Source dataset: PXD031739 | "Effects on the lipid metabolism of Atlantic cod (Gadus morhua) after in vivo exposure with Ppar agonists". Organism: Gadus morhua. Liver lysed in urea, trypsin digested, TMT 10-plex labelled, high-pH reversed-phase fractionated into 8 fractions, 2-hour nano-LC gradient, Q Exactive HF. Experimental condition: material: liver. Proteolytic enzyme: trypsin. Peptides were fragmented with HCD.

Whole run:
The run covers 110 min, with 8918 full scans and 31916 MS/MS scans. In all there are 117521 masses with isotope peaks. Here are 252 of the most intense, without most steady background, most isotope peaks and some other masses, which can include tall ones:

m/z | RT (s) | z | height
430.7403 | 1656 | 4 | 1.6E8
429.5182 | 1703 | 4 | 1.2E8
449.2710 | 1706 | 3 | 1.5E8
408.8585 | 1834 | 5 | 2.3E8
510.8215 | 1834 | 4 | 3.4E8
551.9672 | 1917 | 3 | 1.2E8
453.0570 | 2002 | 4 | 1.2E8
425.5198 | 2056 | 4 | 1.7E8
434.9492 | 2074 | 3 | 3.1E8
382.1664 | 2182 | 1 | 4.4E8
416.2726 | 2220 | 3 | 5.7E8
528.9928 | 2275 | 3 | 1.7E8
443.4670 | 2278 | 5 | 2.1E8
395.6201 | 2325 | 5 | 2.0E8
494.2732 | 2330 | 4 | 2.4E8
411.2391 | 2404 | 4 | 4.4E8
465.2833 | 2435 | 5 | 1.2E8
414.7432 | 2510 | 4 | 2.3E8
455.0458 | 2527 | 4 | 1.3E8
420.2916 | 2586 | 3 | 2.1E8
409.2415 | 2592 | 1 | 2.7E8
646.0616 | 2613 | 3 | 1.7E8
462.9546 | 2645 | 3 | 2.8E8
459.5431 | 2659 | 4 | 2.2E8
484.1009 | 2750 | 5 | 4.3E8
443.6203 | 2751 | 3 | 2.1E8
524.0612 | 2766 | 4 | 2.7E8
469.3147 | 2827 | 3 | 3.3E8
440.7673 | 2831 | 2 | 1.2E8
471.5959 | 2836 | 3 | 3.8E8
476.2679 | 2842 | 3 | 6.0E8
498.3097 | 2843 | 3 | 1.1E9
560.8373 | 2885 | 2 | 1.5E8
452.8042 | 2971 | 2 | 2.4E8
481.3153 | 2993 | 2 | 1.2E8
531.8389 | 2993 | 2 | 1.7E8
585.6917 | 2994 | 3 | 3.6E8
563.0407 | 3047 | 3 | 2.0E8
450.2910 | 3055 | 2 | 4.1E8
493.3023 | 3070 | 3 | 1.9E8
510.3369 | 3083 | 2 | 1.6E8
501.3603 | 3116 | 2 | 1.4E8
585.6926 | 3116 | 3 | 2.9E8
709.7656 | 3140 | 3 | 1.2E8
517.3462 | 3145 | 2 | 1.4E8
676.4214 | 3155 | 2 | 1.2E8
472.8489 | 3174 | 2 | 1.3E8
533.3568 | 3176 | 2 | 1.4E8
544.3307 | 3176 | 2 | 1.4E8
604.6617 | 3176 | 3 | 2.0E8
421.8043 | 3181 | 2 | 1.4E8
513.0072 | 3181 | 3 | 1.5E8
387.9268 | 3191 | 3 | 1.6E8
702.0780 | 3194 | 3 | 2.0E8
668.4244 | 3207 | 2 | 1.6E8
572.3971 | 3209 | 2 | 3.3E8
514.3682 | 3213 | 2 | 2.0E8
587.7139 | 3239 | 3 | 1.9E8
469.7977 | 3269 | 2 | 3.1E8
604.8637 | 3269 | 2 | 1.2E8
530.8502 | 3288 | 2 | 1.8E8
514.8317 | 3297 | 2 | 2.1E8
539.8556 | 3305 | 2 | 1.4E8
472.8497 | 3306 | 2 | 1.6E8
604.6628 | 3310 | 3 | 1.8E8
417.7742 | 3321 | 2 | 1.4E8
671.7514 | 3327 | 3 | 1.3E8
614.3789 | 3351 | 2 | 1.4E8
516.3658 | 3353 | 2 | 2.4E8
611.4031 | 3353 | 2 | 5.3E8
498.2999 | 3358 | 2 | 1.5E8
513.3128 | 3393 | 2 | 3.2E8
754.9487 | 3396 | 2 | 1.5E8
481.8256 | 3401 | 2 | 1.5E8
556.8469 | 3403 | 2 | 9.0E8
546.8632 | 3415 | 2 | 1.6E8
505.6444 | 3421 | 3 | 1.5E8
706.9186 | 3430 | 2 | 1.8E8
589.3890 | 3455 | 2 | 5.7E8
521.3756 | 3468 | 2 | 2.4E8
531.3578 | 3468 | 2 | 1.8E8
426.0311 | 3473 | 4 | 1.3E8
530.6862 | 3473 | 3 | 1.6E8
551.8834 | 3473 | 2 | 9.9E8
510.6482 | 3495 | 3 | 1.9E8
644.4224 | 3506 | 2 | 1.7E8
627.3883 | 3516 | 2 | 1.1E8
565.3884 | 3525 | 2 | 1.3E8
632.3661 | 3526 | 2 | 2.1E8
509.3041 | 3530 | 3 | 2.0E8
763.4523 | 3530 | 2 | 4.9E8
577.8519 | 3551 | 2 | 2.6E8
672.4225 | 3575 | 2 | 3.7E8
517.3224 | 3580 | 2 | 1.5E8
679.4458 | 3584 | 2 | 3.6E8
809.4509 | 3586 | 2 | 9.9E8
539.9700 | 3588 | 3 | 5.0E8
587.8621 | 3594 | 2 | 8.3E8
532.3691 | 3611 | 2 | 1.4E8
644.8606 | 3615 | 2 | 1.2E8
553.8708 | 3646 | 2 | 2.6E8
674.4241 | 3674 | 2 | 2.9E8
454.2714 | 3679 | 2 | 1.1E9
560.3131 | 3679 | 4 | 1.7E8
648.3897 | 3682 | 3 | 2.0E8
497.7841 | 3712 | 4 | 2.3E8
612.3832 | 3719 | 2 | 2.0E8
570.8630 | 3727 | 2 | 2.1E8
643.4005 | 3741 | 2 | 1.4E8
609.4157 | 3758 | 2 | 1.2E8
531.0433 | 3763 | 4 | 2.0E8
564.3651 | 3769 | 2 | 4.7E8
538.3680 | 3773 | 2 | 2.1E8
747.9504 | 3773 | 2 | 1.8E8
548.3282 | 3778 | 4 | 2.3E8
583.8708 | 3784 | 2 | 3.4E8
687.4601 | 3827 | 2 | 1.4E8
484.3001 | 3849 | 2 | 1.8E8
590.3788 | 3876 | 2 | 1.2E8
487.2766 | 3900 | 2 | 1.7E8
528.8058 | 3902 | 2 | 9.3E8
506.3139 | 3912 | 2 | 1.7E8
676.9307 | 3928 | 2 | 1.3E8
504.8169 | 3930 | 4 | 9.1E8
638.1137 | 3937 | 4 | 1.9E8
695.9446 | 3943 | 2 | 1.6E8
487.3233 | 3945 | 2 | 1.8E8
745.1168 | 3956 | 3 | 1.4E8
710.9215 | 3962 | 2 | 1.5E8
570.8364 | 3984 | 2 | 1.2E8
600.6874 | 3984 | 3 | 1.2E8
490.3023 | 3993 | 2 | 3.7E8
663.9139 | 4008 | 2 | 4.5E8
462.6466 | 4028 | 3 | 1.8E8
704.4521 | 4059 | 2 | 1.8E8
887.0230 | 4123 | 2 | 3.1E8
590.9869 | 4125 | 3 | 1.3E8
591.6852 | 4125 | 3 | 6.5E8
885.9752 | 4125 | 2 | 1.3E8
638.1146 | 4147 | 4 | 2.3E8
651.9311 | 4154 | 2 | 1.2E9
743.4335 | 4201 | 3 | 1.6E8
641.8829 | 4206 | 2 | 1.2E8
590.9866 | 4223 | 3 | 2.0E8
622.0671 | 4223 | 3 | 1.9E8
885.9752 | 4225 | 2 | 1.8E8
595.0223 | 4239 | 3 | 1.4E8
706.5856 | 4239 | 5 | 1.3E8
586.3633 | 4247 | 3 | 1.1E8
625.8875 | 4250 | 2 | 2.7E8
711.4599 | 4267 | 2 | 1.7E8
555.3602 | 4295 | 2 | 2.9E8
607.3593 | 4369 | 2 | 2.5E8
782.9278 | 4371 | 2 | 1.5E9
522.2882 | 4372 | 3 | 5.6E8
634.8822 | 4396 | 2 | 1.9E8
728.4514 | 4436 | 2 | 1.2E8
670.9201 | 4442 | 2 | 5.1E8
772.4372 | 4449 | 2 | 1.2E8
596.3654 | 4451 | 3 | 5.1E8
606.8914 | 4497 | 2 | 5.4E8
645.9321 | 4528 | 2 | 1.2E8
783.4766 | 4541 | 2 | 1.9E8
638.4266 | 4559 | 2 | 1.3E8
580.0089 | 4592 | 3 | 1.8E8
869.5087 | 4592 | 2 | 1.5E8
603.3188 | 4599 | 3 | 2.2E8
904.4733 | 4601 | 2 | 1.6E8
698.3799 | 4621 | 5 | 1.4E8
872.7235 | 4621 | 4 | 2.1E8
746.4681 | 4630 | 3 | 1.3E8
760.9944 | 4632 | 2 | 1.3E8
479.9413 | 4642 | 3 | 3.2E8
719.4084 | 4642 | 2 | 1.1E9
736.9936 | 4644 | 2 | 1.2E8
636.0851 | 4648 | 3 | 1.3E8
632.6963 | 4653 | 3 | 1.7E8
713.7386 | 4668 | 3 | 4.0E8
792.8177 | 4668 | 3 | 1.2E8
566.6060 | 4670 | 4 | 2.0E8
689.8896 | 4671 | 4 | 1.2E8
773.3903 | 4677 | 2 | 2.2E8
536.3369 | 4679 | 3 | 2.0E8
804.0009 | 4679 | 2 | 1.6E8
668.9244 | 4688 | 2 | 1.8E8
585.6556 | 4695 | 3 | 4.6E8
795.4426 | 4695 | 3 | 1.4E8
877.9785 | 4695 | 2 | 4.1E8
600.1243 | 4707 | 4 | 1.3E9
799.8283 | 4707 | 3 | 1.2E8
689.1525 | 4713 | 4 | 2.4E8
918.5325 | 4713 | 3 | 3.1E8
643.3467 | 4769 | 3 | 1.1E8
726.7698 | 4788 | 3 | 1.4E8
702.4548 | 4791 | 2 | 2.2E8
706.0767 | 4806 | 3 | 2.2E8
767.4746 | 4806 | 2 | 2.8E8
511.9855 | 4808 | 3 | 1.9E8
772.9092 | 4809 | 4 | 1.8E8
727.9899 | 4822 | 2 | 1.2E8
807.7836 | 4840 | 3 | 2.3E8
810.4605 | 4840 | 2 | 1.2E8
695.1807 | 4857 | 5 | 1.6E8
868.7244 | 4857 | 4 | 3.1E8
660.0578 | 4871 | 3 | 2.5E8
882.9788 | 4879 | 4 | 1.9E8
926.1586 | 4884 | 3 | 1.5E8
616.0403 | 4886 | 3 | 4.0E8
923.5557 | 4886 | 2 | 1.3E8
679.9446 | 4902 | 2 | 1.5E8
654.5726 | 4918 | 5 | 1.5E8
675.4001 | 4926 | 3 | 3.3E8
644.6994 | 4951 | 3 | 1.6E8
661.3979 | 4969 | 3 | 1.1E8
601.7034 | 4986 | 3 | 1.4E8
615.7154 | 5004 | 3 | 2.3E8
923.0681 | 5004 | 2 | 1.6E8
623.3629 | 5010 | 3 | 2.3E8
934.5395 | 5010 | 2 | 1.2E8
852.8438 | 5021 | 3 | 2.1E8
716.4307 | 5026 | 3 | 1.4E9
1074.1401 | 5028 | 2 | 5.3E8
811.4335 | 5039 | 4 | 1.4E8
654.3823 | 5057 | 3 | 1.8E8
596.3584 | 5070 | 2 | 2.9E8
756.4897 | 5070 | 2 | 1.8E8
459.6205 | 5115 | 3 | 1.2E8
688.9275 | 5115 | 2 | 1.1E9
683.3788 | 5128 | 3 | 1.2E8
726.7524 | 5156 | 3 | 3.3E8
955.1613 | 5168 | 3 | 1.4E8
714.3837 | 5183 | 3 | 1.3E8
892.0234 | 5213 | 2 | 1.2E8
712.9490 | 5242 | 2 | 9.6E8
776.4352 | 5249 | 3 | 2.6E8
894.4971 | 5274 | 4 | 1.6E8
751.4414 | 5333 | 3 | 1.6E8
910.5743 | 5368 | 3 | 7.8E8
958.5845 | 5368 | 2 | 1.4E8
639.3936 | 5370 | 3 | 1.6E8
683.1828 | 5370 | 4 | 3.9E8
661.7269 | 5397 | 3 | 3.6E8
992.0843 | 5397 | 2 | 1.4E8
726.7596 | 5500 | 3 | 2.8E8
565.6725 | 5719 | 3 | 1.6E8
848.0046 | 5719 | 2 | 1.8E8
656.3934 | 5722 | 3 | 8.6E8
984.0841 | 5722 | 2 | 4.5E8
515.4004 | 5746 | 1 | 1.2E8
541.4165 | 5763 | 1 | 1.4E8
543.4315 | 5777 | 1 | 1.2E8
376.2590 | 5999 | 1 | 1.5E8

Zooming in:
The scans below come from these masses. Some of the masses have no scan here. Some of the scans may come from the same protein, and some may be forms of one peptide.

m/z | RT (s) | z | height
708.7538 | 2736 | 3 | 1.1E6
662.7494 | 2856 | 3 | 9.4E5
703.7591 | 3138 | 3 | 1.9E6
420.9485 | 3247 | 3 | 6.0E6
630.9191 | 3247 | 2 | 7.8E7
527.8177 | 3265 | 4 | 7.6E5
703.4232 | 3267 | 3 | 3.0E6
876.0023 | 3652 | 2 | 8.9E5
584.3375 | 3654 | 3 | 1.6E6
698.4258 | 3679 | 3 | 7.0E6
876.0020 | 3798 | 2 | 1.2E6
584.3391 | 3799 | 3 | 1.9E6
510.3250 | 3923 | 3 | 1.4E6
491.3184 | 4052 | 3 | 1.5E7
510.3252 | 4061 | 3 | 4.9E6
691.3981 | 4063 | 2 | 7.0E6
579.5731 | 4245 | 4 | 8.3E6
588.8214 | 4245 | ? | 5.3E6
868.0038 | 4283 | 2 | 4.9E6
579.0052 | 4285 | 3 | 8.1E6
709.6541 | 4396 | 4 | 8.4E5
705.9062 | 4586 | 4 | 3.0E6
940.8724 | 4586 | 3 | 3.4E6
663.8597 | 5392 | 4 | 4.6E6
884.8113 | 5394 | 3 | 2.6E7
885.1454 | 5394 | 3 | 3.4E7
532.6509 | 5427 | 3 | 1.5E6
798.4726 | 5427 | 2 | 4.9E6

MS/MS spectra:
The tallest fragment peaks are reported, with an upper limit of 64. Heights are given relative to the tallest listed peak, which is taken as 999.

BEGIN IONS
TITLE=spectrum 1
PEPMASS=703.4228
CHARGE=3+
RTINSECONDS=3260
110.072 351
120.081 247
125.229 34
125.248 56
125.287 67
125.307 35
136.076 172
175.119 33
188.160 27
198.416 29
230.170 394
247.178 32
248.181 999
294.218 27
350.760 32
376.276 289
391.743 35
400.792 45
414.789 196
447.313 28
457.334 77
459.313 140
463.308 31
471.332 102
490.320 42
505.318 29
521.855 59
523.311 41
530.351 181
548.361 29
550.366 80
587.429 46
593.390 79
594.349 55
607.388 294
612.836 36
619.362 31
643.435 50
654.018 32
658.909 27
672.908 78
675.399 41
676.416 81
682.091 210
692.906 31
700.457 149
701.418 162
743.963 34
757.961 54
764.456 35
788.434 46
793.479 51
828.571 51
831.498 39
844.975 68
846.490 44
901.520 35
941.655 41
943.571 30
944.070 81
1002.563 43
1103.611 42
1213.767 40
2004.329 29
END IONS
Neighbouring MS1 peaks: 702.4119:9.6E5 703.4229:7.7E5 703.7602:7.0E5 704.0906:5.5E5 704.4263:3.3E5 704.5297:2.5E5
Fragment assignments: 376.276 y1 +K[TMT6plex]; 523.311 y2 +M[Oxidation]; 594.349 y3 +A; 764.456 y5 +GL; 587.429 b1 +[TMT6plex]-K[TMT6plex]; 294.218 b1²⁺; 350.760 b2²⁺ +L; 828.571 b3 +Q; 414.789 b3²⁺; 941.655 b4 +I; 471.332 b4²⁺; 521.855 b5²⁺ +T; 550.366 b6²⁺ +G; 1213.767 b7 +N; 607.388 b7²⁺; 672.908 b8²⁺ +M; 701.418 b9²⁺ +G; 757.961 b10²⁺ +L; 793.479 b11²⁺ +A; 459.313 y2-CH4SO; 530.351 y3-CH4SO; 643.435 y4-CH4SO; 700.457 y5-CH4SO; 831.498 y6-CH4SO; 1002.563 y8-CH4SO; 1103.611 y9-CH4SO; 692.906 b9-NH3²⁺; 682.091 parent-CH4SO³⁺; 230.170 whole tag
Peptide: [TMT6plex]-K[TMT6plex]LQITGNMGLAM[Oxidation]K[TMT6plex] (confident)
Source protein: Sterol carrier protein 2 (scp2a, A0A8C5AW63)

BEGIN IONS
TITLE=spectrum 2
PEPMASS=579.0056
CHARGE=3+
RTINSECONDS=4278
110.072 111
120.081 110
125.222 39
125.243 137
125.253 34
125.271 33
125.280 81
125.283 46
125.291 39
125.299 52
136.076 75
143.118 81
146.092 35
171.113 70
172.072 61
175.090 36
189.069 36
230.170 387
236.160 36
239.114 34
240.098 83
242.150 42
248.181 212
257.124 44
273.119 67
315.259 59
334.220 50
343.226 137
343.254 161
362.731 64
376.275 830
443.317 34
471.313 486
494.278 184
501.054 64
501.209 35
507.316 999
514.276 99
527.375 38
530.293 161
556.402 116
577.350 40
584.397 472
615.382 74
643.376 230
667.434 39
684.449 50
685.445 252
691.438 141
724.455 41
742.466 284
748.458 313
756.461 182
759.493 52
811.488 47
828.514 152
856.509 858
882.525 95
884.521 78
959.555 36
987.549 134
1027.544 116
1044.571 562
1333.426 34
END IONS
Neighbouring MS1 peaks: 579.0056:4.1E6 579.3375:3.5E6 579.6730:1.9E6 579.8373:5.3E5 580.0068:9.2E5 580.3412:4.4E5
Fragment assignments: 376.275 y1 +K[TMT6plex]; 507.316 y2 +M; 691.438 y4 +LA; 748.458 y5 +G; 343.254 b1 +[TMT6plex]-L; 471.313 b2 +Q; 584.397 b3 +I; 685.445 b4 +T; 742.466 b5 +G; 856.509 b6 +N; 987.549 b7 +M; 1044.571 b8 +G; 667.434 b4-H2O; 724.455 b5-H2O; 1027.544 b8-NH3; 315.259 a1; 443.317 a2; 556.402 a3; 828.514 a6; 959.555 a7; 143.118 int(GL-CO); 171.113 int(GL); 172.072 int(GN); 189.069 int(MG); 242.150 int(QI); 273.119 int(TGN); 230.170 whole tag
Peptide: [TMT6plex]-LQITGNMGLAMK[TMT6plex] (confident)
Source protein: Sterol carrier protein 2 (scp2a, A0A8C5AW63)

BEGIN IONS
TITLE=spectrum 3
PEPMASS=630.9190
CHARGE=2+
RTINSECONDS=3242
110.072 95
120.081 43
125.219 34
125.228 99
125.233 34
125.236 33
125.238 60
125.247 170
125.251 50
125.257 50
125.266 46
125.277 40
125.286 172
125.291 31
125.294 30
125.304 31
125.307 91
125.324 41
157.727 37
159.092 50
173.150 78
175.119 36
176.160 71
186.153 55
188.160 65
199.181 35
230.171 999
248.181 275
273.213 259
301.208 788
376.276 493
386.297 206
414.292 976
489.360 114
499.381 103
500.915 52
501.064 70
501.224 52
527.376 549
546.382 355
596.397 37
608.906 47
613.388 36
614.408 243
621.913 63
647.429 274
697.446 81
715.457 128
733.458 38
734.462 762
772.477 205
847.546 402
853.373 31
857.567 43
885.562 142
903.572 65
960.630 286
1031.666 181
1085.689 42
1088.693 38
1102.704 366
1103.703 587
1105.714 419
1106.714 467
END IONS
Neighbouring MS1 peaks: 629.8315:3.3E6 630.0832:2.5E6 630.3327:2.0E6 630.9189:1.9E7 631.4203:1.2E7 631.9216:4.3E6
Fragment assignments: 376.276 y1 +K[TMT6plex]; 489.360 y2 +L; 546.382 y3 +G; 647.429 y4 +T; 734.462 y5 +S; 847.546 y6 +I; 960.630 y7 +L; 301.208 b1 +[TMT6plex]-A; 414.292 b2 +L; 527.376 b3 +I; 614.408 b4 +S; 715.457 b5 +T; 772.477 b6 +G; 885.562 b7 +L; 596.397 b4-H2O; 697.446 b5-H2O; 273.213 a1; 386.297 a2; 499.381 a3; 857.567 a7; 621.913 parent-H2O²⁺; 230.171 whole tag
Peptide: [TMT6plex]-ALISTGLK[TMT6plex] (confident)
Source protein: Paraoxonase (A0A8C4Z960)

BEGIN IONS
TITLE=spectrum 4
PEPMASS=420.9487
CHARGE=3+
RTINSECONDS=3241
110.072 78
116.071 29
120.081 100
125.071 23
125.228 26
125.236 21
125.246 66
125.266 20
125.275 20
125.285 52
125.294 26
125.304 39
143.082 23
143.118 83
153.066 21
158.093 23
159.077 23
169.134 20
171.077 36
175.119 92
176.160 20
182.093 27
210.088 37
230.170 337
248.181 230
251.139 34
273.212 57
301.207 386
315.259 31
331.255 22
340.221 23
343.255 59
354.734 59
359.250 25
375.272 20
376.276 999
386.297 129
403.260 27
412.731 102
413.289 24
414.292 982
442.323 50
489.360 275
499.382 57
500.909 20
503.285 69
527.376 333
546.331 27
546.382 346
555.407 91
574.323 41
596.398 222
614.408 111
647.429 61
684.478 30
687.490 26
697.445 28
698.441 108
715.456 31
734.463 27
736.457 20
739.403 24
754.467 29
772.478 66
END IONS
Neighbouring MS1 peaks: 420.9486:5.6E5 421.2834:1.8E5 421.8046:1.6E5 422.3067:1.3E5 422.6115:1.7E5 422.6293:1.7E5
The same neutral mass as scan 3, at another charge and at about the same time. The peaks in common include that scan's b4, b5, b6, y1, y2, y3, y4 and y5.
Fragment assignments: 376.276 y1 +K[TMT6plex]; 489.360 y2 +L; 546.382 y3 +G; 647.429 y4 +T; 734.463 y5 +S; 301.207 b1 +[TMT6plex]-A; 414.292 b2 +L; 527.376 b3 +I; 614.408 b4 +S; 715.456 b5 +T; 772.478 b6 +G; 359.250 y1-NH3; 596.398 b4-H2O; 697.445 b5-H2O; 754.467 b6-H2O; 273.212 a1; 386.297 a2; 499.382 a3; 159.077 int(TG); 230.170 whole tag
Peptide: [TMT6plex]-ALISTGLK[TMT6plex] (confident)
Source protein: Paraoxonase (A0A8C4Z960)

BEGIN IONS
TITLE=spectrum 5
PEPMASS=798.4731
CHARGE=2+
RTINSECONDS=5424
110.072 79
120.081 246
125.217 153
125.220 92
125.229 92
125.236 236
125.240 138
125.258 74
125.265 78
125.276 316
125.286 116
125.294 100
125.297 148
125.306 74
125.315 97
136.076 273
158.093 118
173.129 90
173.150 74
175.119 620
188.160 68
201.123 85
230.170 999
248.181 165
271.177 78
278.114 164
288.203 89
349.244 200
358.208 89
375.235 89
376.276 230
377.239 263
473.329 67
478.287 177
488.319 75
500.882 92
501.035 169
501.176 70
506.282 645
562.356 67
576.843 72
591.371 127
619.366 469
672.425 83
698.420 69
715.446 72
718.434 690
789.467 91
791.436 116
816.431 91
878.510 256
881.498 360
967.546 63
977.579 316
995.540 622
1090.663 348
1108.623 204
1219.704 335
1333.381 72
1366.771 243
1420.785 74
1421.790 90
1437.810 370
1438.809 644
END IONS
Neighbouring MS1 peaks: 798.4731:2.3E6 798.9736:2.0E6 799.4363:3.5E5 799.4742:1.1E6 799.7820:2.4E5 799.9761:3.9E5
Fragment assignments: 175.119 y1 +R; 288.203 y2 +L; 375.235 y3 +S; 488.319 y4 +L; 715.446 y6 +NL; 878.510 y7 +Y; 977.579 y8 +V; 1090.663 y9 +I; 1219.704 y10 +E; 377.239 b1 +[TMT6plex]-F; 506.282 b2 +E; 619.366 b3 +I; 718.434 b4 +V; 881.498 b5 +Y; 995.540 b6 +N; 1108.623 b7 +L; 158.093 y1-NH3; 271.177 y2-NH3; 358.208 y3-NH3; 698.420 y6-NH3; 349.244 a1; 478.287 a2; 591.371 a3; 967.546 a6; 789.467 parent-H2O²⁺; 173.129 int(LS-CO); 201.123 int(LS); 278.114 int(YN); 120.081 imm(F); 136.076 imm(Y); 230.170 whole tag
Peptide: [TMT6plex]-FEIVYNLLSLR (confident)
Source protein: NADH dehydrogenase [ubiquinone] iron-sulfur protein 3, mitochondrial (ndufs3, A0A8C4YZ91)

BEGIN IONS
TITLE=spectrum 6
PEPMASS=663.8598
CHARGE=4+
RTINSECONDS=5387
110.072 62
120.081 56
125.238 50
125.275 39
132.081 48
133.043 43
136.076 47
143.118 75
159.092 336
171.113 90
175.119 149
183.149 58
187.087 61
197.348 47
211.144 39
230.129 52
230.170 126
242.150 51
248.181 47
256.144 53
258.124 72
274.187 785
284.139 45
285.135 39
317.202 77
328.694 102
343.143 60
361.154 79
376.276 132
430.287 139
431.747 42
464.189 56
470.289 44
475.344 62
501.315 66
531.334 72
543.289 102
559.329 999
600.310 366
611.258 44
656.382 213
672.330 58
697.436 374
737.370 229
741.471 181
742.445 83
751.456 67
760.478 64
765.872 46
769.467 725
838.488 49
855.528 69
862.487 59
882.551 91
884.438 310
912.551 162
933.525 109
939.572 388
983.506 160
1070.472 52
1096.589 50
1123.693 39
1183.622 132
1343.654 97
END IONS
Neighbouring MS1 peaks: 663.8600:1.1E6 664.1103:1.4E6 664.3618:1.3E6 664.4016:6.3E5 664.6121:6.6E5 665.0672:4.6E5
Fragment assignments: 175.119 y1 +R; 274.187 y2 +V; 543.289 y5 +PGD; 600.310 y6 +G; 737.370 y7 +H; 884.438 y8 +F; 983.506 y9 +V; 1096.589 y10 +L; 1183.622 y11 +S; 1343.654 y12 +C[Carbamidomethyl]; 672.330 y12²⁺; 317.202 b1 +[TMT6plex]-S; 430.287 b2 +L; 559.329 b3 +E; 656.382 b4 +P; 769.467 b5 +L; 882.551 b6 +L; 939.572 b7 +G; 1123.693 b9 +LA; 751.456 b5-H2O; 531.334 a3; 741.471 a5; 143.118 int(LG-CO); 171.113 int(LG); 183.149 int(PL-CO); 211.144 int(PL); 230.129 int(AW-CO); 242.150 int(GLA); 258.124 int(AW); 285.135 int(FH); 343.143 int(C[Carbamidomethyl]SL-H2O); 361.154 int(C[Carbamidomethyl]SL); 110.072 imm(H); 120.081 imm(F); 133.043 imm(C(cam)); 159.092 imm(W); 230.170 whole tag
Peptide: [TMT6plex]-SLEPLLGLAWC[Carbamidomethyl]SLVFHGPGDVR (confident)
Source protein: Paraoxonase (A0A8C4Z960)

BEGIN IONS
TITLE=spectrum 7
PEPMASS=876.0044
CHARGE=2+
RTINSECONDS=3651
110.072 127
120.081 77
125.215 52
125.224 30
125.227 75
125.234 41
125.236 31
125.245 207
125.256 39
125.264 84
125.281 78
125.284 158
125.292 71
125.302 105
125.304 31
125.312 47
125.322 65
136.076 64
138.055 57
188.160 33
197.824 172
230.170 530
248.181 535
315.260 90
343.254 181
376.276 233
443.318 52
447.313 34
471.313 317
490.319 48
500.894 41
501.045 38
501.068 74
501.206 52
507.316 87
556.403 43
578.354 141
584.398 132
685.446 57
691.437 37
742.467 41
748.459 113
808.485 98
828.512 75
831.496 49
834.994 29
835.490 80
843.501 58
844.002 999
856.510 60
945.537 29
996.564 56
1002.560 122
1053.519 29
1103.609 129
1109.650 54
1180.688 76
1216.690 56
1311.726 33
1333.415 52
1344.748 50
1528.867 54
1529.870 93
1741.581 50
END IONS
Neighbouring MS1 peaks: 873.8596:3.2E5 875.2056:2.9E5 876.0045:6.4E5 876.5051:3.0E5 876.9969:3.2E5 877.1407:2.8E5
Compared with scan 2, the neutral mass is about 16.00 Da heavier. The peaks in common include that scan's b3, b4, b5, b6, y1, y2, y4 and y5.
Fragment assignments: 376.276 y1 +K[TMT6plex]; 507.316 y2 +M; 578.354 y3 +A; 691.437 y4 +L; 748.459 y5 +G; 343.254 b1 +[TMT6plex]-L; 471.313 b2 +Q; 584.398 b3 +I; 685.446 b4 +T; 742.467 b5 +G; 856.510 b6 +N; 831.496 y6-CH4SO; 945.537 y7-CH4SO; 1002.560 y8-CH4SO; 1103.609 y9-CH4SO; 1216.690 y10-CH4SO; 1344.748 y11-CH4SO; 996.564 b8-CH4SO; 1109.650 b9-CH4SO; 1180.688 b10-CH4SO; 1311.726 b11-CH4SO; 315.260 a1; 443.318 a2; 556.403 a3; 828.512 a6; 844.002 parent-CH4SO²⁺; 230.170 whole tag
Peptide: [TMT6plex]-LQITGNM[Oxidation]GLAMK[TMT6plex] (confident)
Source protein: Sterol carrier protein 2 (scp2a, A0A8C5AW63)

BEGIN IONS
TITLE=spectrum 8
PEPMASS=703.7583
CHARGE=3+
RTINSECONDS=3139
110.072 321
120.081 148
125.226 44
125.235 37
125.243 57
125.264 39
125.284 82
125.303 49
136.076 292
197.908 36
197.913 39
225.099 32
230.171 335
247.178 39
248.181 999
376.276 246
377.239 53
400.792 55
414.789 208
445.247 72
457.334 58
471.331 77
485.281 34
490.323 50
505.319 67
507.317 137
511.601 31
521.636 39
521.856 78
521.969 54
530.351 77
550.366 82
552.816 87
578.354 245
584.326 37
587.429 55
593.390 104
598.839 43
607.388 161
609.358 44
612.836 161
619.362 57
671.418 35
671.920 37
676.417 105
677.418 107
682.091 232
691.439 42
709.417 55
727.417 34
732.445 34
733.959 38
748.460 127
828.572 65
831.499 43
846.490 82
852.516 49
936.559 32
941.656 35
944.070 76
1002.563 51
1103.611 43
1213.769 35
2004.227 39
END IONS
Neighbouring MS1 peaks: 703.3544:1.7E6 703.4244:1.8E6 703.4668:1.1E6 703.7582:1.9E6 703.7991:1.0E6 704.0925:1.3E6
Fragment assignments: 376.276 y1 +K[TMT6plex]; 507.317 y2 +M; 578.354 y3 +A; 691.439 y4 +L; 748.460 y5 +G; 587.429 b1 +[TMT6plex]-K[TMT6plex]; 828.572 b3 +LQ; 414.789 b3²⁺; 941.656 b4 +I; 471.331 b4²⁺; 521.856 b5²⁺ +T; 550.366 b6²⁺ +G; 1213.769 b7 +N; 607.388 b7²⁺; 709.417 b9²⁺ +M[Oxidation]G; 831.499 y6-CH4SO; 1002.563 y8-CH4SO; 1103.611 y9-CH4SO; 682.091 parent-CH4SO³⁺; 230.171 whole tag
Peptide: [TMT6plex]-K[TMT6plex]LQITGNM[Oxidation]GLAMK[TMT6plex] picked at isotope +1 (confident)
Source protein: Sterol carrier protein 2 (scp2a, A0A8C5AW63)

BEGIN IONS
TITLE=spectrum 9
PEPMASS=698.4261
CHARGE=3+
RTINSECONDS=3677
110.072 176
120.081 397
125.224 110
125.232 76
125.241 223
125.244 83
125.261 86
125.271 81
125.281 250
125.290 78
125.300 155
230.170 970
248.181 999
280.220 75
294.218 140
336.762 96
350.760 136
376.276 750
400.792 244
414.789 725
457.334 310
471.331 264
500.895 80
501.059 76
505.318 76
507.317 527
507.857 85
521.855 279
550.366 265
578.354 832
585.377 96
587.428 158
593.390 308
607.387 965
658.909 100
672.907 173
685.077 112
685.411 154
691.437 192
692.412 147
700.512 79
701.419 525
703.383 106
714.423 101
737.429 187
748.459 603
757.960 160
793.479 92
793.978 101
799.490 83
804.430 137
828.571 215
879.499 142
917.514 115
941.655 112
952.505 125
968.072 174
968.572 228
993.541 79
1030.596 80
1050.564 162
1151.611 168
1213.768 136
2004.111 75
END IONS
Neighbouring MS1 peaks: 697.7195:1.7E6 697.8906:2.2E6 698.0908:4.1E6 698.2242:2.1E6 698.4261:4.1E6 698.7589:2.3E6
Fragment assignments: 376.276 y1 +K[TMT6plex]; 507.317 y2 +M; 578.354 y3 +A; 691.437 y4 +L; 748.459 y5 +G; 879.499 y6 +M; 993.541 y7 +N; 1050.564 y8 +G; 1151.611 y9 +T; 587.428 b1 +[TMT6plex]-K[TMT6plex]; 294.218 b1²⁺; 700.512 b2 +L; 350.760 b2²⁺; 828.571 b3 +Q; 414.789 b3²⁺; 941.655 b4 +I; 471.331 b4²⁺; 521.855 b5²⁺ +T; 550.366 b6²⁺ +G; 1213.768 b7 +N; 607.387 b7²⁺; 672.907 b8²⁺ +M; 701.419 b9²⁺ +G; 757.960 b10²⁺ +L; 793.479 b11²⁺ +A; 692.412 parent-NH3³⁺; 230.170 whole tag; 793.978 b11²⁺ iso1
Peptide: [TMT6plex]-K[TMT6plex]LQITGNMGLAMK[TMT6plex] picked at isotope +1 (confident)
Source protein: Sterol carrier protein 2 (scp2a, A0A8C5AW63)

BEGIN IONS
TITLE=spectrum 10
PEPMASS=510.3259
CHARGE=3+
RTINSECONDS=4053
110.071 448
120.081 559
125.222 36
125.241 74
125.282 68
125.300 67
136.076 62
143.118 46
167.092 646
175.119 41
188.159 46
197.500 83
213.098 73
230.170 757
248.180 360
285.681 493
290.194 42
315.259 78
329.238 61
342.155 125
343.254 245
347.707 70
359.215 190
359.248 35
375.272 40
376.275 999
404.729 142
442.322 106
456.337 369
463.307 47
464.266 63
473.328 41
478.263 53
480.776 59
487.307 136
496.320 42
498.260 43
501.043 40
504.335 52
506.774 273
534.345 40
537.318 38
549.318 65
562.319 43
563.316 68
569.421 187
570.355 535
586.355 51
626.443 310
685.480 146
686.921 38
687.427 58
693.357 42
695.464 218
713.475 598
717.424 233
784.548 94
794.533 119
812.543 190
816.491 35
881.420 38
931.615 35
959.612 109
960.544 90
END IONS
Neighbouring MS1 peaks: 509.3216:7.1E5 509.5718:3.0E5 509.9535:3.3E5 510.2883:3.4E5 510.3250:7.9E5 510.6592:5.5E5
Fragment assignments: 376.275 y1 +K[TMT6plex]; 570.355 y2 +H[Carbamidomethyl]; 285.681 y2²⁺; 717.424 y3 +F; 359.215 y3²⁺; 816.491 y4 +V; 960.544 y6 +GS; 480.776 y6²⁺; 537.318 y7²⁺ +I; 343.254 b1 +[TMT6plex]-L; 456.337 b2 +L; 569.421 b3 +I; 626.443 b4 +G; 713.475 b5 +S; 812.543 b6 +V; 959.612 b7 +F; 359.248 y1-NH3; 695.464 b5-H2O; 794.533 b6-H2O; 315.259 a1; 685.480 a5; 784.548 a6; 931.615 a7; 342.155 int(FH[Carbamidomethyl]); 110.071 imm(H); 120.081 imm(F); 230.170 whole tag
Peptide: [TMT6plex]-LLIGSVFH[Carbamidomethyl]K[TMT6plex] (fairly confident)
Source protein: Paraoxonase (A0A8C4Z960)

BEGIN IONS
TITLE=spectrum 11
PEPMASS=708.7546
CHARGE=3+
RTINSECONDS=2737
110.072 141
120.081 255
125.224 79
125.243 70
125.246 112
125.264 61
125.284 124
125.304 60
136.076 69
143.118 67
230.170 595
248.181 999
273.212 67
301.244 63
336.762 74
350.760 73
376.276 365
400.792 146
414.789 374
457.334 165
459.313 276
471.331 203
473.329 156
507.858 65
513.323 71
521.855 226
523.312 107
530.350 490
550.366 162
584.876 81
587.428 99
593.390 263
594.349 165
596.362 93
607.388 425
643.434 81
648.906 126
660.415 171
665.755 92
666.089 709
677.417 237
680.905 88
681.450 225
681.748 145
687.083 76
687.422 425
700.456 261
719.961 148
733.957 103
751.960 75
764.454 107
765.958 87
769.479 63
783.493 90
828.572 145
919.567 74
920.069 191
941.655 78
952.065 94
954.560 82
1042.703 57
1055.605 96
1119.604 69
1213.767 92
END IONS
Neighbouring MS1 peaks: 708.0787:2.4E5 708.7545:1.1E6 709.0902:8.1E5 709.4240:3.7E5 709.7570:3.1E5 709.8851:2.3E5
Relative to scan 1, this peptide measures about 16.00 Da heavier. Shared peaks include that scan's b5²⁺, b6²⁺, b7, b7²⁺, y1, y2, y3 and y5. Moved by the same mass, divided by the ion's charge: that scan's b8²⁺ to 680.905, b10²⁺ to 765.958.
Fragment assignments: 376.276 y1 +K[TMT6plex]; 523.312 y2 +M[Oxidation]; 594.349 y3 +A; 764.454 y5 +GL; 587.428 b1 +[TMT6plex]-K[TMT6plex]; 350.760 b2²⁺ +L; 828.572 b3 +Q; 414.789 b3²⁺; 941.655 b4 +I; 471.331 b4²⁺; 1042.703 b5 +T; 521.855 b5²⁺; 550.366 b6²⁺ +G; 1213.767 b7 +N; 607.388 b7²⁺; 680.905 b8²⁺ +M[Oxidation]; 765.958 b10²⁺ +GL; 459.313 y2-CH4SO; 530.350 y3-CH4SO; 643.434 y4-CH4SO; 700.456 y5-CH4SO; 1119.604 y9-CH4SO; 687.422 parent-CH4SO³⁺; 230.170 whole tag
Peptide: [TMT6plex]-K[TMT6plex]LQITGNM[Oxidation]GLAM[Oxidation]K[TMT6plex] (confident)
Source protein: Sterol carrier protein 2 (scp2a, A0A8C5AW63)

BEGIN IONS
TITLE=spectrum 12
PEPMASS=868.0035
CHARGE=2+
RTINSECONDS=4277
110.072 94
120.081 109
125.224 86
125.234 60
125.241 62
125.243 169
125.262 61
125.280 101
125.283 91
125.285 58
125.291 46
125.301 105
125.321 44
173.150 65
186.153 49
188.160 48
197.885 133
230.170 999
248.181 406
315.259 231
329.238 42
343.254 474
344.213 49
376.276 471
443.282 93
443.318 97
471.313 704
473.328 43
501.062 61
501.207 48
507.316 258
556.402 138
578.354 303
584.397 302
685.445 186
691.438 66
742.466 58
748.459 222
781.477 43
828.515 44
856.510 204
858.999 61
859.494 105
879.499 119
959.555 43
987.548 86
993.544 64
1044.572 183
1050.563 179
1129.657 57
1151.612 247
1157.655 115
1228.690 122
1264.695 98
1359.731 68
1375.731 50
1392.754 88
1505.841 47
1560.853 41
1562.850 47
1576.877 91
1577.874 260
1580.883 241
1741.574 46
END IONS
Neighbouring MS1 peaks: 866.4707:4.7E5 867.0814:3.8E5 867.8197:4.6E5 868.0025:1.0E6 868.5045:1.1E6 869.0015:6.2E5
Same neutral mass as scan 2, at another charge and at about the same time. Recurring here: that scan's b5, b6, b7, b8, y1, y2, y4 and y5.
Fragment assignments: 376.276 y1 +K[TMT6plex]; 507.316 y2 +M; 578.354 y3 +A; 691.438 y4 +L; 748.459 y5 +G; 879.499 y6 +M; 993.544 y7 +N; 1050.563 y8 +G; 1151.612 y9 +T; 1264.695 y10 +I; 1392.754 y11 +Q; 343.254 b1 +[TMT6plex]-L; 471.313 b2 +Q; 584.397 b3 +I; 685.445 b4 +T; 742.466 b5 +G; 856.510 b6 +N; 987.548 b7 +M; 1044.572 b8 +G; 1157.655 b9 +L; 1228.690 b10 +A; 1359.731 b11 +M; 1375.731 y11-NH3; 315.259 a1; 443.318 a2; 556.402 a3; 828.515 a6; 959.555 a7; 1129.657 a9; 858.999 parent-H2O²⁺; 859.494 parent-NH3²⁺; 230.170 whole tag
Peptide: [TMT6plex]-LQITGNMGLAMK[TMT6plex] (confident)
Source protein: Sterol carrier protein 2 (scp2a, A0A8C5AW63)

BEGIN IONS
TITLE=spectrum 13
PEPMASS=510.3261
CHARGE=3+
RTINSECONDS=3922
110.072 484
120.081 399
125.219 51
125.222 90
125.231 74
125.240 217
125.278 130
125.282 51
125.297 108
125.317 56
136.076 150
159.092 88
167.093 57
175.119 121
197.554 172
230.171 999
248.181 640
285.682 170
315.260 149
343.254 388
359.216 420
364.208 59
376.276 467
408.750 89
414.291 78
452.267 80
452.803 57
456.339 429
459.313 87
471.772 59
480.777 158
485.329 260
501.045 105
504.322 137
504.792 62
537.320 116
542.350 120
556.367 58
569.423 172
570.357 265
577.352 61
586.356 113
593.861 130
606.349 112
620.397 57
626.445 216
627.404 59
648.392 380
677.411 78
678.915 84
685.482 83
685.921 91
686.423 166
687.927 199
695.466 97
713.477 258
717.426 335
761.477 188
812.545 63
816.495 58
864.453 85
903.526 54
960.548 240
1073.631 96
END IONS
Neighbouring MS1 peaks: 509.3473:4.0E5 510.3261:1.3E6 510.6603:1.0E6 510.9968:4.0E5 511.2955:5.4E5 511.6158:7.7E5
Same precursor as scan 10, but 2 min earlier. The peaks in common include scan 10's y2, y2²⁺, y3, y3²⁺, y4, y6, y6²⁺ and y7²⁺.
Fragment assignments: 376.276 y1 +K[TMT6plex]; 570.357 y2 +H[Carbamidomethyl]; 285.682 y2²⁺; 717.426 y3 +F; 359.216 y3²⁺; 816.495 y4 +V; 408.750 y4²⁺; 903.526 y5 +S; 452.267 y5²⁺; 960.548 y6 +G; 480.777 y6²⁺; 1073.631 y7 +I; 537.320 y7²⁺; 593.861 y8²⁺ +L; 343.254 b1 +[TMT6plex]-L; 456.339 b2 +L; 569.423 b3 +I; 626.445 b4 +G; 713.477 b5 +S; 812.545 b6 +V; 577.352 b8²⁺ +FH[Carbamidomethyl]; 471.772 y6-H2O²⁺; 695.466 b5-H2O; 315.260 a1; 685.482 a5; 504.322 parent-H2O³⁺; 110.072 imm(H); 120.081 imm(F); 230.171 whole tag
Peptide: [TMT6plex]-LLIGSVFH[Carbamidomethyl]K[TMT6plex] (fairly confident)
Source protein: Paraoxonase (A0A8C4Z960)

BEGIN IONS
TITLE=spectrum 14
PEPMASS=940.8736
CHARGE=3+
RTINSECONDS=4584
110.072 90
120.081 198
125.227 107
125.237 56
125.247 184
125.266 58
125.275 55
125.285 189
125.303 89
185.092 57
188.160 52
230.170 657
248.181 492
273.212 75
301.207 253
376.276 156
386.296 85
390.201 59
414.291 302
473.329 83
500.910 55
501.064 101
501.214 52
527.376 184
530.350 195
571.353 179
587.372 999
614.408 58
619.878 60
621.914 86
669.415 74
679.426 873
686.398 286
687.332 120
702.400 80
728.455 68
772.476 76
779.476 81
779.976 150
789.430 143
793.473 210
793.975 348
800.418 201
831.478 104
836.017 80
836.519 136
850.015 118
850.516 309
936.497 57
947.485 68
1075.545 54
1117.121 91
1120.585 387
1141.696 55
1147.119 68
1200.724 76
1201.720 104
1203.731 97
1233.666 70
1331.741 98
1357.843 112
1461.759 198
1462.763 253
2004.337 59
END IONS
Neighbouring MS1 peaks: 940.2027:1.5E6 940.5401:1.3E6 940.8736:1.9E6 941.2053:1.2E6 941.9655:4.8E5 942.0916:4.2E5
Fragment assignments: 376.276 y1 +K[TMT6plex]; 530.350 y3 +PG; 587.372 y4 +G; 702.400 y5 +D; 789.430 y6 +S; 936.497 y7 +F; 1120.585 y9 +PS; 1233.666 y10 +L; 1461.759 y12 +PM; 301.207 b1 +[TMT6plex]-A; 414.291 b2 +L; 527.376 b3 +I; 614.408 b4 +S; 772.476 b6 +TG; 621.914 b8²⁺ +LK[TMT6plex]; 1357.843 b9 +D; 679.426 b9²⁺; 793.473 b11²⁺ +PM; 850.015 b12²⁺ +L; 273.212 a1; 386.296 a2; 185.092 int(PS); 120.081 imm(F); 230.170 whole tag; 793.975 b11²⁺ iso1; 850.516 b12²⁺ iso1; 1462.763 y12 iso1
Peptide: [TMT6plex]-ALISTGLK[TMT6plex]DPMLPSFSDGPGK[TMT6plex] picked at isotope +2 (confident)
Source protein: Paraoxonase (A0A8C4Z960)

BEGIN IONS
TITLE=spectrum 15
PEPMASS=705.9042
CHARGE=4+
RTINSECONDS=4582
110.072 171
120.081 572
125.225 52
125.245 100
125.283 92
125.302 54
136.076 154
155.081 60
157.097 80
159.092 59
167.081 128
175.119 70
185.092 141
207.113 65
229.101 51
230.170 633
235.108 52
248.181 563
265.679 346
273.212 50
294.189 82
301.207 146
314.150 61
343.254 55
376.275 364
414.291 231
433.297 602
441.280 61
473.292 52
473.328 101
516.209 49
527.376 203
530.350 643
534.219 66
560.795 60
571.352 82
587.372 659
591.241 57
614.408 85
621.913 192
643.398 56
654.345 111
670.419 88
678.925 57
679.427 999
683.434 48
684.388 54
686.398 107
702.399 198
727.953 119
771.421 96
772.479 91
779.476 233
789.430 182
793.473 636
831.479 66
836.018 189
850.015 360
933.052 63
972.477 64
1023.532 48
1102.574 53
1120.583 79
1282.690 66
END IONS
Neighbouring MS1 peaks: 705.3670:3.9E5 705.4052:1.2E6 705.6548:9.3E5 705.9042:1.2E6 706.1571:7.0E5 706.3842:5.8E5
Fragment assignments: 376.275 y1 +K[TMT6plex]; 433.297 y2 +G; 530.350 y3 +P; 265.679 y3²⁺; 587.372 y4 +G; 294.189 y4²⁺; 702.399 y5 +D; 789.430 y6 +S; 1023.532 y8 +SF; 1120.583 y9 +P; 560.795 y9²⁺; 301.207 b1 +[TMT6plex]-A; 414.291 b2 +L; 527.376 b3 +I; 614.408 b4 +S; 772.479 b6 +TG; 621.913 b8²⁺ +LK[TMT6plex]; 679.427 b9²⁺ +D; 727.953 b10²⁺ +P; 793.473 b11²⁺ +M; 850.015 b12²⁺ +L; 684.388 y5-H2O; 771.421 y6-H2O; 1102.574 y9-H2O; 670.419 b9-H2O²⁺; 933.052 b14-H2O²⁺; 273.212 a1; 155.081 int(GP); 157.097 int(PS-CO); 167.081 int(PS-H2O); 185.092 int(PS); 207.113 int(SF-CO); 229.101 int(PM); 235.108 int(SF); 473.292 int(K[TMT6plex]D); 534.219 int(PSFSD); 591.241 int(PSFSDG); 643.398 int(GLK[TMT6plex]D); 683.434 int(LK[TMT6plex]DP); 120.081 imm(F); 230.170 whole tag
Peptide: [TMT6plex]-ALISTGLK[TMT6plex]DPMLPSFSDGPGK[TMT6plex] picked at isotope +2 (confident)
Source protein: Paraoxonase (A0A8C4Z960)

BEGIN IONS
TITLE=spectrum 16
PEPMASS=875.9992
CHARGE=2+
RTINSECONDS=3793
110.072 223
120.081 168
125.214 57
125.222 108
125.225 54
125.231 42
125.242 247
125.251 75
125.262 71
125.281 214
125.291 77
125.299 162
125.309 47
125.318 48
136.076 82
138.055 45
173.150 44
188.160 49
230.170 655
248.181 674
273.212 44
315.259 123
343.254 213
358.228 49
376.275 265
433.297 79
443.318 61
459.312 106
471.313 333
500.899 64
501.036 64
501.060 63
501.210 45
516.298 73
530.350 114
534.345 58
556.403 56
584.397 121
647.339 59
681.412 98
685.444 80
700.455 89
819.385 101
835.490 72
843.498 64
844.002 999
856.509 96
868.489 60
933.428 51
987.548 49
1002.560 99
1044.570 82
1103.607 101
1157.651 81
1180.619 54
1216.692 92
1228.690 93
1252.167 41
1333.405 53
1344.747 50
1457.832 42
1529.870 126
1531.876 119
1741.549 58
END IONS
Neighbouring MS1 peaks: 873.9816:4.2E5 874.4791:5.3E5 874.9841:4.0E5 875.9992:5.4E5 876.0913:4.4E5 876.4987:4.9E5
The same precursor as scan 7, but 2 min later. A modification may sit on another residue here, which would move the fragments between the two sites. Shared peaks include scan 7's b1, b2, b3, b4, b6 and y1.
Fragment assignments: 376.275 y1 +K[TMT6plex]; 343.254 b1 +[TMT6plex]-L; 471.313 b2 +Q; 584.397 b3 +I; 685.444 b4 +T; 856.509 b6 +GN; 987.548 b7 +M; 1044.570 b8 +G; 1157.651 b9 +L; 1228.690 b10 +A; 459.312 y2-CH4SO; 530.350 y3-CH4SO; 700.455 y5-CH4SO; 1002.560 y8-CH4SO; 1103.607 y9-CH4SO; 1216.692 y10-CH4SO; 1344.747 y11-CH4SO; 315.259 a1; 443.318 a2; 556.403 a3; 844.002 parent-CH4SO²⁺; 230.170 whole tag
Peptide: [TMT6plex]-LQITGNMGLAM[Oxidation]K[TMT6plex] (confident)
Source protein: Sterol carrier protein 2 (scp2a, A0A8C5AW63)

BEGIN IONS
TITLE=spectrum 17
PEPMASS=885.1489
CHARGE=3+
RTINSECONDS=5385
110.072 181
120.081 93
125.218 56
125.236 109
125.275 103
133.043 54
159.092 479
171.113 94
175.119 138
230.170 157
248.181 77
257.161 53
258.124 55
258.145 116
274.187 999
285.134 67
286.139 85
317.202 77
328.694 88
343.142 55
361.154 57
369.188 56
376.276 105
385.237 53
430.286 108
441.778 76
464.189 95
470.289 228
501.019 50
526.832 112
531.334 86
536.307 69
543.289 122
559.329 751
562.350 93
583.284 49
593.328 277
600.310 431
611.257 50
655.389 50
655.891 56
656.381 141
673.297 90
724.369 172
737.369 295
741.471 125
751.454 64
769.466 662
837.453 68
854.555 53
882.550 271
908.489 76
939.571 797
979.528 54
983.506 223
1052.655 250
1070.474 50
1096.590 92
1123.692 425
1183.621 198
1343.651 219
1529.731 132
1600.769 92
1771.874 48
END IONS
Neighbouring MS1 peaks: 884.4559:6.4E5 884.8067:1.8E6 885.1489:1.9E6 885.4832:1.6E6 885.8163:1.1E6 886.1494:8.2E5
Fragment assignments: 175.119 y1 +R; 274.187 y2 +V; 543.289 y5 +PGD; 600.310 y6 +G; 737.369 y7 +H; 369.188 y7²⁺; 983.506 y9 +VF; 1096.590 y10 +L; 1183.621 y11 +S; 1343.651 y12 +C[Carbamidomethyl]; 1529.731 y13 +W; 1600.769 y14 +A; 317.202 b1 +[TMT6plex]-S; 430.286 b2 +L; 559.329 b3 +E; 656.381 b4 +P; 769.466 b5 +L; 882.550 b6 +L; 939.571 b7 +G; 1052.655 b8 +L; 1123.692 b9 +A; 257.161 y2-NH3; 583.284 y6-NH3; 751.454 b5-H2O; 531.334 a3; 741.471 a5; 854.555 a6; 171.113 int(LG); 258.124 int(AW); 285.134 int(FH); 343.142 int(C[Carbamidomethyl]SL-H2O); 361.154 int(C[Carbamidomethyl]SL); 110.072 imm(H); 120.081 imm(F); 133.043 imm(C(cam)); 159.092 imm(W); 230.170 whole tag
Peptide: [TMT6plex]-SLEPLLGLAWC[Carbamidomethyl]SLVFHGPGDVR picked at isotope +1 (confident)
Source protein: Paraoxonase (A0A8C4Z960)

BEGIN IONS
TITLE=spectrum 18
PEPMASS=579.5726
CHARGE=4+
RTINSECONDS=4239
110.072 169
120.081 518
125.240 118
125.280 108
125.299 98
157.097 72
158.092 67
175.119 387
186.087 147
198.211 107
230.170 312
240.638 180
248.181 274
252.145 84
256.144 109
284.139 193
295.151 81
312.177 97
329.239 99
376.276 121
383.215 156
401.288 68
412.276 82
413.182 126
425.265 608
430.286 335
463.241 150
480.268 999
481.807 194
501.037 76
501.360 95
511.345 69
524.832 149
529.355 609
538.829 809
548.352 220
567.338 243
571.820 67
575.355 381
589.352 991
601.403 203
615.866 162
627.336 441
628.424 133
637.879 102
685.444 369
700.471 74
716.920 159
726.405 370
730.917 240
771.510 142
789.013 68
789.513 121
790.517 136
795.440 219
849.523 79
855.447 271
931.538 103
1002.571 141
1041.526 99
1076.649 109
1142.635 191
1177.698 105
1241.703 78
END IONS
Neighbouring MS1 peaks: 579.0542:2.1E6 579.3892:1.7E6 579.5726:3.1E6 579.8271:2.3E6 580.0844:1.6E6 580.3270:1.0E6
Fragment assignments: 175.119 y1 +R; 312.177 y2 +H; 383.215 y3 +A; 480.268 y4 +P; 240.638 y4²⁺; 627.336 y5 +F; 726.405 y6 +V; 855.447 y7 +E; 1041.526 y8 +W; 849.523 b3 +[TMT6plex]-K[TMT6plex]FD; 425.265 b3²⁺; 481.807 b4²⁺ +L; 1076.649 b5 +N; 538.829 b5²⁺; 1177.698 b6 +T; 589.352 b6²⁺; 637.879 b7²⁺ +P; 730.917 b8²⁺ +W; 795.440 b9²⁺ +E; 158.092 y1-NH3; 295.151 y2-NH3; 463.241 y4-NH3; 256.144 int(PW-CO); 284.139 int(PW); 413.182 int(PWE); 110.072 imm(H); 120.081 imm(F); 230.170 whole tag
Peptide: [TMT6plex]-K[TMT6plex]FDLNTPWEVFPAHR (confident)
Source protein: NADH dehydrogenase [ubiquinone] iron-sulfur protein 3, mitochondrial (ndufs3, A0A8C4YZ91)

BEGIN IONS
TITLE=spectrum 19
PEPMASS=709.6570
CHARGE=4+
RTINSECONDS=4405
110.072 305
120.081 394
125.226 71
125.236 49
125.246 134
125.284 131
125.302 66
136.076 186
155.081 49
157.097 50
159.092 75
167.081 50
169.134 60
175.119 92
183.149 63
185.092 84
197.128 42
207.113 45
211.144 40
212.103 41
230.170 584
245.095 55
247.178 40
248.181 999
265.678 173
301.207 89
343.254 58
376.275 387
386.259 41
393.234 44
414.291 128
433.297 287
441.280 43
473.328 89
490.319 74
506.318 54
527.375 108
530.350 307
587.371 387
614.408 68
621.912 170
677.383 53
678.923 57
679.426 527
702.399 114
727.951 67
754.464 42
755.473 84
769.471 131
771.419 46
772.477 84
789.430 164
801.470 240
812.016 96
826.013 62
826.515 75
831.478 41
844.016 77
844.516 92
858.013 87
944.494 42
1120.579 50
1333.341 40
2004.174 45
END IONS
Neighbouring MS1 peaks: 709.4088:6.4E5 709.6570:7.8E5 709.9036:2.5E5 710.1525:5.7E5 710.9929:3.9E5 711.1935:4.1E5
Fragment assignments: 376.275 y1 +K[TMT6plex]; 433.297 y2 +G; 530.350 y3 +P; 265.678 y3²⁺; 587.371 y4 +G; 702.399 y5 +D; 789.430 y6 +S; 1120.579 y9 +PSF; 301.207 b1 +[TMT6plex]-A; 414.291 b2 +L; 527.375 b3 +I; 614.408 b4 +S; 772.477 b6 +TG; 621.912 b8²⁺ +LK[TMT6plex]; 679.426 b9²⁺ +D; 727.951 b10²⁺ +P; 801.470 b11²⁺ +M[Oxidation]; 858.013 b12²⁺ +L; 771.419 y6-H2O; 754.464 b6-H2O; 155.081 int(GP); 157.097 int(PS-CO); 167.081 int(PS-H2O); 183.149 int(LP-CO); 185.092 int(PS); 211.144 int(LP); 212.103 int(GPG); 245.095 int(PM[Oxidation]); 120.081 imm(F); 230.170 whole tag; 755.473 b6-H2O iso1
Peptide: [TMT6plex]-ALISTGLK[TMT6plex]DPM[Oxidation]LPSFSDGPGK[TMT6plex] picked at isotope +1 (confident)
Source protein: Paraoxonase (A0A8C4Z960)

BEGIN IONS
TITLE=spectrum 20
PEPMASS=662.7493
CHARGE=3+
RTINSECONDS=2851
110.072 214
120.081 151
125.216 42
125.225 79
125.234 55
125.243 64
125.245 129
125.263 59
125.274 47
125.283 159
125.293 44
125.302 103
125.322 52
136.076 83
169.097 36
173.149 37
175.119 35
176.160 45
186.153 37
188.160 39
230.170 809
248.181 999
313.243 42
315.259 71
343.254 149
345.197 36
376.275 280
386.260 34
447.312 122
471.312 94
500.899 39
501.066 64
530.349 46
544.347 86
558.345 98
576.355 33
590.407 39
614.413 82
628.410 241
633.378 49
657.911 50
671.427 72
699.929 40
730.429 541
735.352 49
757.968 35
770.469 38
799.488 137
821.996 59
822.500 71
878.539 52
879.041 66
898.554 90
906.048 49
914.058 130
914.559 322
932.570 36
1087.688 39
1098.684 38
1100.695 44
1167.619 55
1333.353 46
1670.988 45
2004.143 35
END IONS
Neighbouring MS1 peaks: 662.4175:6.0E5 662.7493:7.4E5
Fragment assignments: 376.275 y1 +K[TMT6plex]; 447.312 y2 +A; 576.355 y3 +E; 633.378 y4 +G; 730.429 y5 +P; 1087.688 y6 +K[TMT6plex]; 544.347 y6²⁺; 657.911 y8²⁺ +QV; 757.968 y10²⁺ +SL; 821.996 y11²⁺ +Q; 343.254 b1 +[TMT6plex]-L; 471.312 b2 +Q; 558.345 b3 +S; 671.427 b4 +L; 799.488 b5 +Q; 898.554 b6 +V; 628.410 b7²⁺ +K[TMT6plex]; 315.259 a1; 530.349 a3; 230.170 whole tag; 822.500 y11²⁺ iso1
Peptide: [TMT6plex]-LQSLQVK[TMT6plex]PGEAK[TMT6plex] picked at isotope +1 (confident)
Source protein: Sterol carrier protein 2 (scp2a, A0A8C5AW63)

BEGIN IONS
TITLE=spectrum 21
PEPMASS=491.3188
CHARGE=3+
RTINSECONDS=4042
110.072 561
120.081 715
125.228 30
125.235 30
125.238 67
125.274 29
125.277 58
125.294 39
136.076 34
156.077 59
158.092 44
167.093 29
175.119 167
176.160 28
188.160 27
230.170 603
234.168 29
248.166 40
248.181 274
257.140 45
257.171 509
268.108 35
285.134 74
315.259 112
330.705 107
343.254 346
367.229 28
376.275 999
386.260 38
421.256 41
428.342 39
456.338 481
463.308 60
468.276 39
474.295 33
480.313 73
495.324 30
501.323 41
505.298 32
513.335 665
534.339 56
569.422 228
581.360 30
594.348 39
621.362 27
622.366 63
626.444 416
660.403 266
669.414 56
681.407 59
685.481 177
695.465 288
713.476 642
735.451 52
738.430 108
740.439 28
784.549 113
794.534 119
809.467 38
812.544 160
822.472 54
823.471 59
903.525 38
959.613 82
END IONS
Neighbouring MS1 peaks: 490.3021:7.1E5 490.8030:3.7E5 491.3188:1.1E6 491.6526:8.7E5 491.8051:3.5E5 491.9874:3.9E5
Compared with scan 10, the neutral mass is about 57.02 Da lighter. Shared peaks include scan 10's b1, b2, b3, b4, b5, b6, b7 and y1. Moved by the same mass, divided by the ion's charge: that scan's y2 to 513.335, y2²⁺ to 257.171, y3 to 660.403, y3²⁺ to 330.705, y6 to 903.525.
Fragment assignments: 376.275 y1 +K[TMT6plex]; 513.335 y2 +H; 257.171 y2²⁺; 660.403 y3 +F; 330.705 y3²⁺; 903.525 y6 +GSV; 343.254 b1 +[TMT6plex]-L; 456.338 b2 +L; 569.422 b3 +I; 626.444 b4 +G; 713.476 b5 +S; 812.544 b6 +V; 959.613 b7 +F; 495.324 y2-H2O; 695.465 b5-H2O; 794.534 b6-H2O; 315.259 a1; 428.342 a2; 685.481 a5; 784.549 a6; 257.140 int(FH-CO); 285.134 int(FH); 110.072 imm(H); 120.081 imm(F); 230.170 whole tag
Peptide: [TMT6plex]-LLIGSVFHK[TMT6plex] (confident)
Source protein: Paraoxonase (A0A8C4Z960)

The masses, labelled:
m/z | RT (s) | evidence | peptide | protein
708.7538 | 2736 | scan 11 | [TMT6plex]-K[TMT6plex]LQITGNM[Oxidation]GLAM[Oxidation]K[TMT6plex] | scp2a
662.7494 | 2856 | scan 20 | [TMT6plex]-LQSLQVK[TMT6plex]PGEAK[TMT6plex] picked at isotope +1 | scp2a
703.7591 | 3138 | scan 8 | [TMT6plex]-K[TMT6plex]LQITGNM[Oxidation]GLAMK[TMT6plex] picked at isotope +1 | scp2a
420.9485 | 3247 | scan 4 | [TMT6plex]-ALISTGLK[TMT6plex] | Paraoxonase (A0A8C4Z960)
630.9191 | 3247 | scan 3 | [TMT6plex]-ALISTGLK[TMT6plex] | Paraoxonase (A0A8C4Z960)
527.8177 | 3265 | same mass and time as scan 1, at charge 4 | [TMT6plex]-K[TMT6plex]LQITGNMGLAM[Oxidation]K[TMT6plex] | scp2a
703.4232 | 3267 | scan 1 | [TMT6plex]-K[TMT6plex]LQITGNMGLAM[Oxidation]K[TMT6plex] | scp2a
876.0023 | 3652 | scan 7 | [TMT6plex]-LQITGNM[Oxidation]GLAMK[TMT6plex] | scp2a
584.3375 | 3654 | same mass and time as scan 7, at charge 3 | [TMT6plex]-LQITGNM[Oxidation]GLAMK[TMT6plex] | scp2a
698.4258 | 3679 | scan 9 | [TMT6plex]-K[TMT6plex]LQITGNMGLAMK[TMT6plex] picked at isotope +1 | scp2a
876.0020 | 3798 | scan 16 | [TMT6plex]-LQITGNMGLAM[Oxidation]K[TMT6plex] | scp2a
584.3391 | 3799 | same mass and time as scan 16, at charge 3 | [TMT6plex]-LQITGNMGLAM[Oxidation]K[TMT6plex] | scp2a
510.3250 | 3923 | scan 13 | [TMT6plex]-LLIGSVFH[Carbamidomethyl]K[TMT6plex] | Paraoxonase (A0A8C4Z960)
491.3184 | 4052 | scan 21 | [TMT6plex]-LLIGSVFHK[TMT6plex] | Paraoxonase (A0A8C4Z960)
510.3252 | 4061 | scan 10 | [TMT6plex]-LLIGSVFH[Carbamidomethyl]K[TMT6plex] | Paraoxonase (A0A8C4Z960)
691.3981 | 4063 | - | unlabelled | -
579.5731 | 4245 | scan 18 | [TMT6plex]-K[TMT6plex]FDLNTPWEVFPAHR | ndufs3
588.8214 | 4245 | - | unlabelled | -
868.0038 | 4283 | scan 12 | [TMT6plex]-LQITGNMGLAMK[TMT6plex] | scp2a
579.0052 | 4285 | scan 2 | [TMT6plex]-LQITGNMGLAMK[TMT6plex] | scp2a
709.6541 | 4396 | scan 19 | [TMT6plex]-ALISTGLK[TMT6plex]DPM[Oxidation]LPSFSDGPGK[TMT6plex] picked at isotope +1 | Paraoxonase (A0A8C4Z960)
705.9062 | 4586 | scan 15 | [TMT6plex]-ALISTGLK[TMT6plex]DPMLPSFSDGPGK[TMT6plex] picked at isotope +2 | Paraoxonase (A0A8C4Z960)
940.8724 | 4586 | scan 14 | [TMT6plex]-ALISTGLK[TMT6plex]DPMLPSFSDGPGK[TMT6plex] picked at isotope +2 | Paraoxonase (A0A8C4Z960)
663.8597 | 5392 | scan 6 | [TMT6plex]-SLEPLLGLAWC[Carbamidomethyl]SLVFHGPGDVR | Paraoxonase (A0A8C4Z960)
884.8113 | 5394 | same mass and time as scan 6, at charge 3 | [TMT6plex]-SLEPLLGLAWC[Carbamidomethyl]SLVFHGPGDVR | Paraoxonase (A0A8C4Z960)
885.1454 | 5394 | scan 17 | [TMT6plex]-SLEPLLGLAWC[Carbamidomethyl]SLVFHGPGDVR picked at isotope +1 | Paraoxonase (A0A8C4Z960)
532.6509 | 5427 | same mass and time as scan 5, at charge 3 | [TMT6plex]-FEIVYNLLSLR | ndufs3
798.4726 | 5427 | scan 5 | [TMT6plex]-FEIVYNLLSLR | ndufs3

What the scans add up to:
- Scans 1, 2, 7, 8, 9, 11, 12, 16 and 20: 3 peptides of Sterol carrier protein 2 (scp2a, A0A8C5AW63). These scans cover residues 532-556 of its 557 residues.
- Scans 3, 4, 6, 10, 13, 14, 15, 17, 19 and 21: 4 peptides of Paraoxonase (A0A8C4Z960). These scans cover residues 64-84, 193-214 and 342-350 of its 360 residues.
- Scans 5 and 18: 2 peptides of NADH dehydrogenase [ubiquinone] iron-sulfur protein 3, mitochondrial (ndufs3, A0A8C4YZ91). These scans cover residues 123-133 and 229-243 of its 258 residues.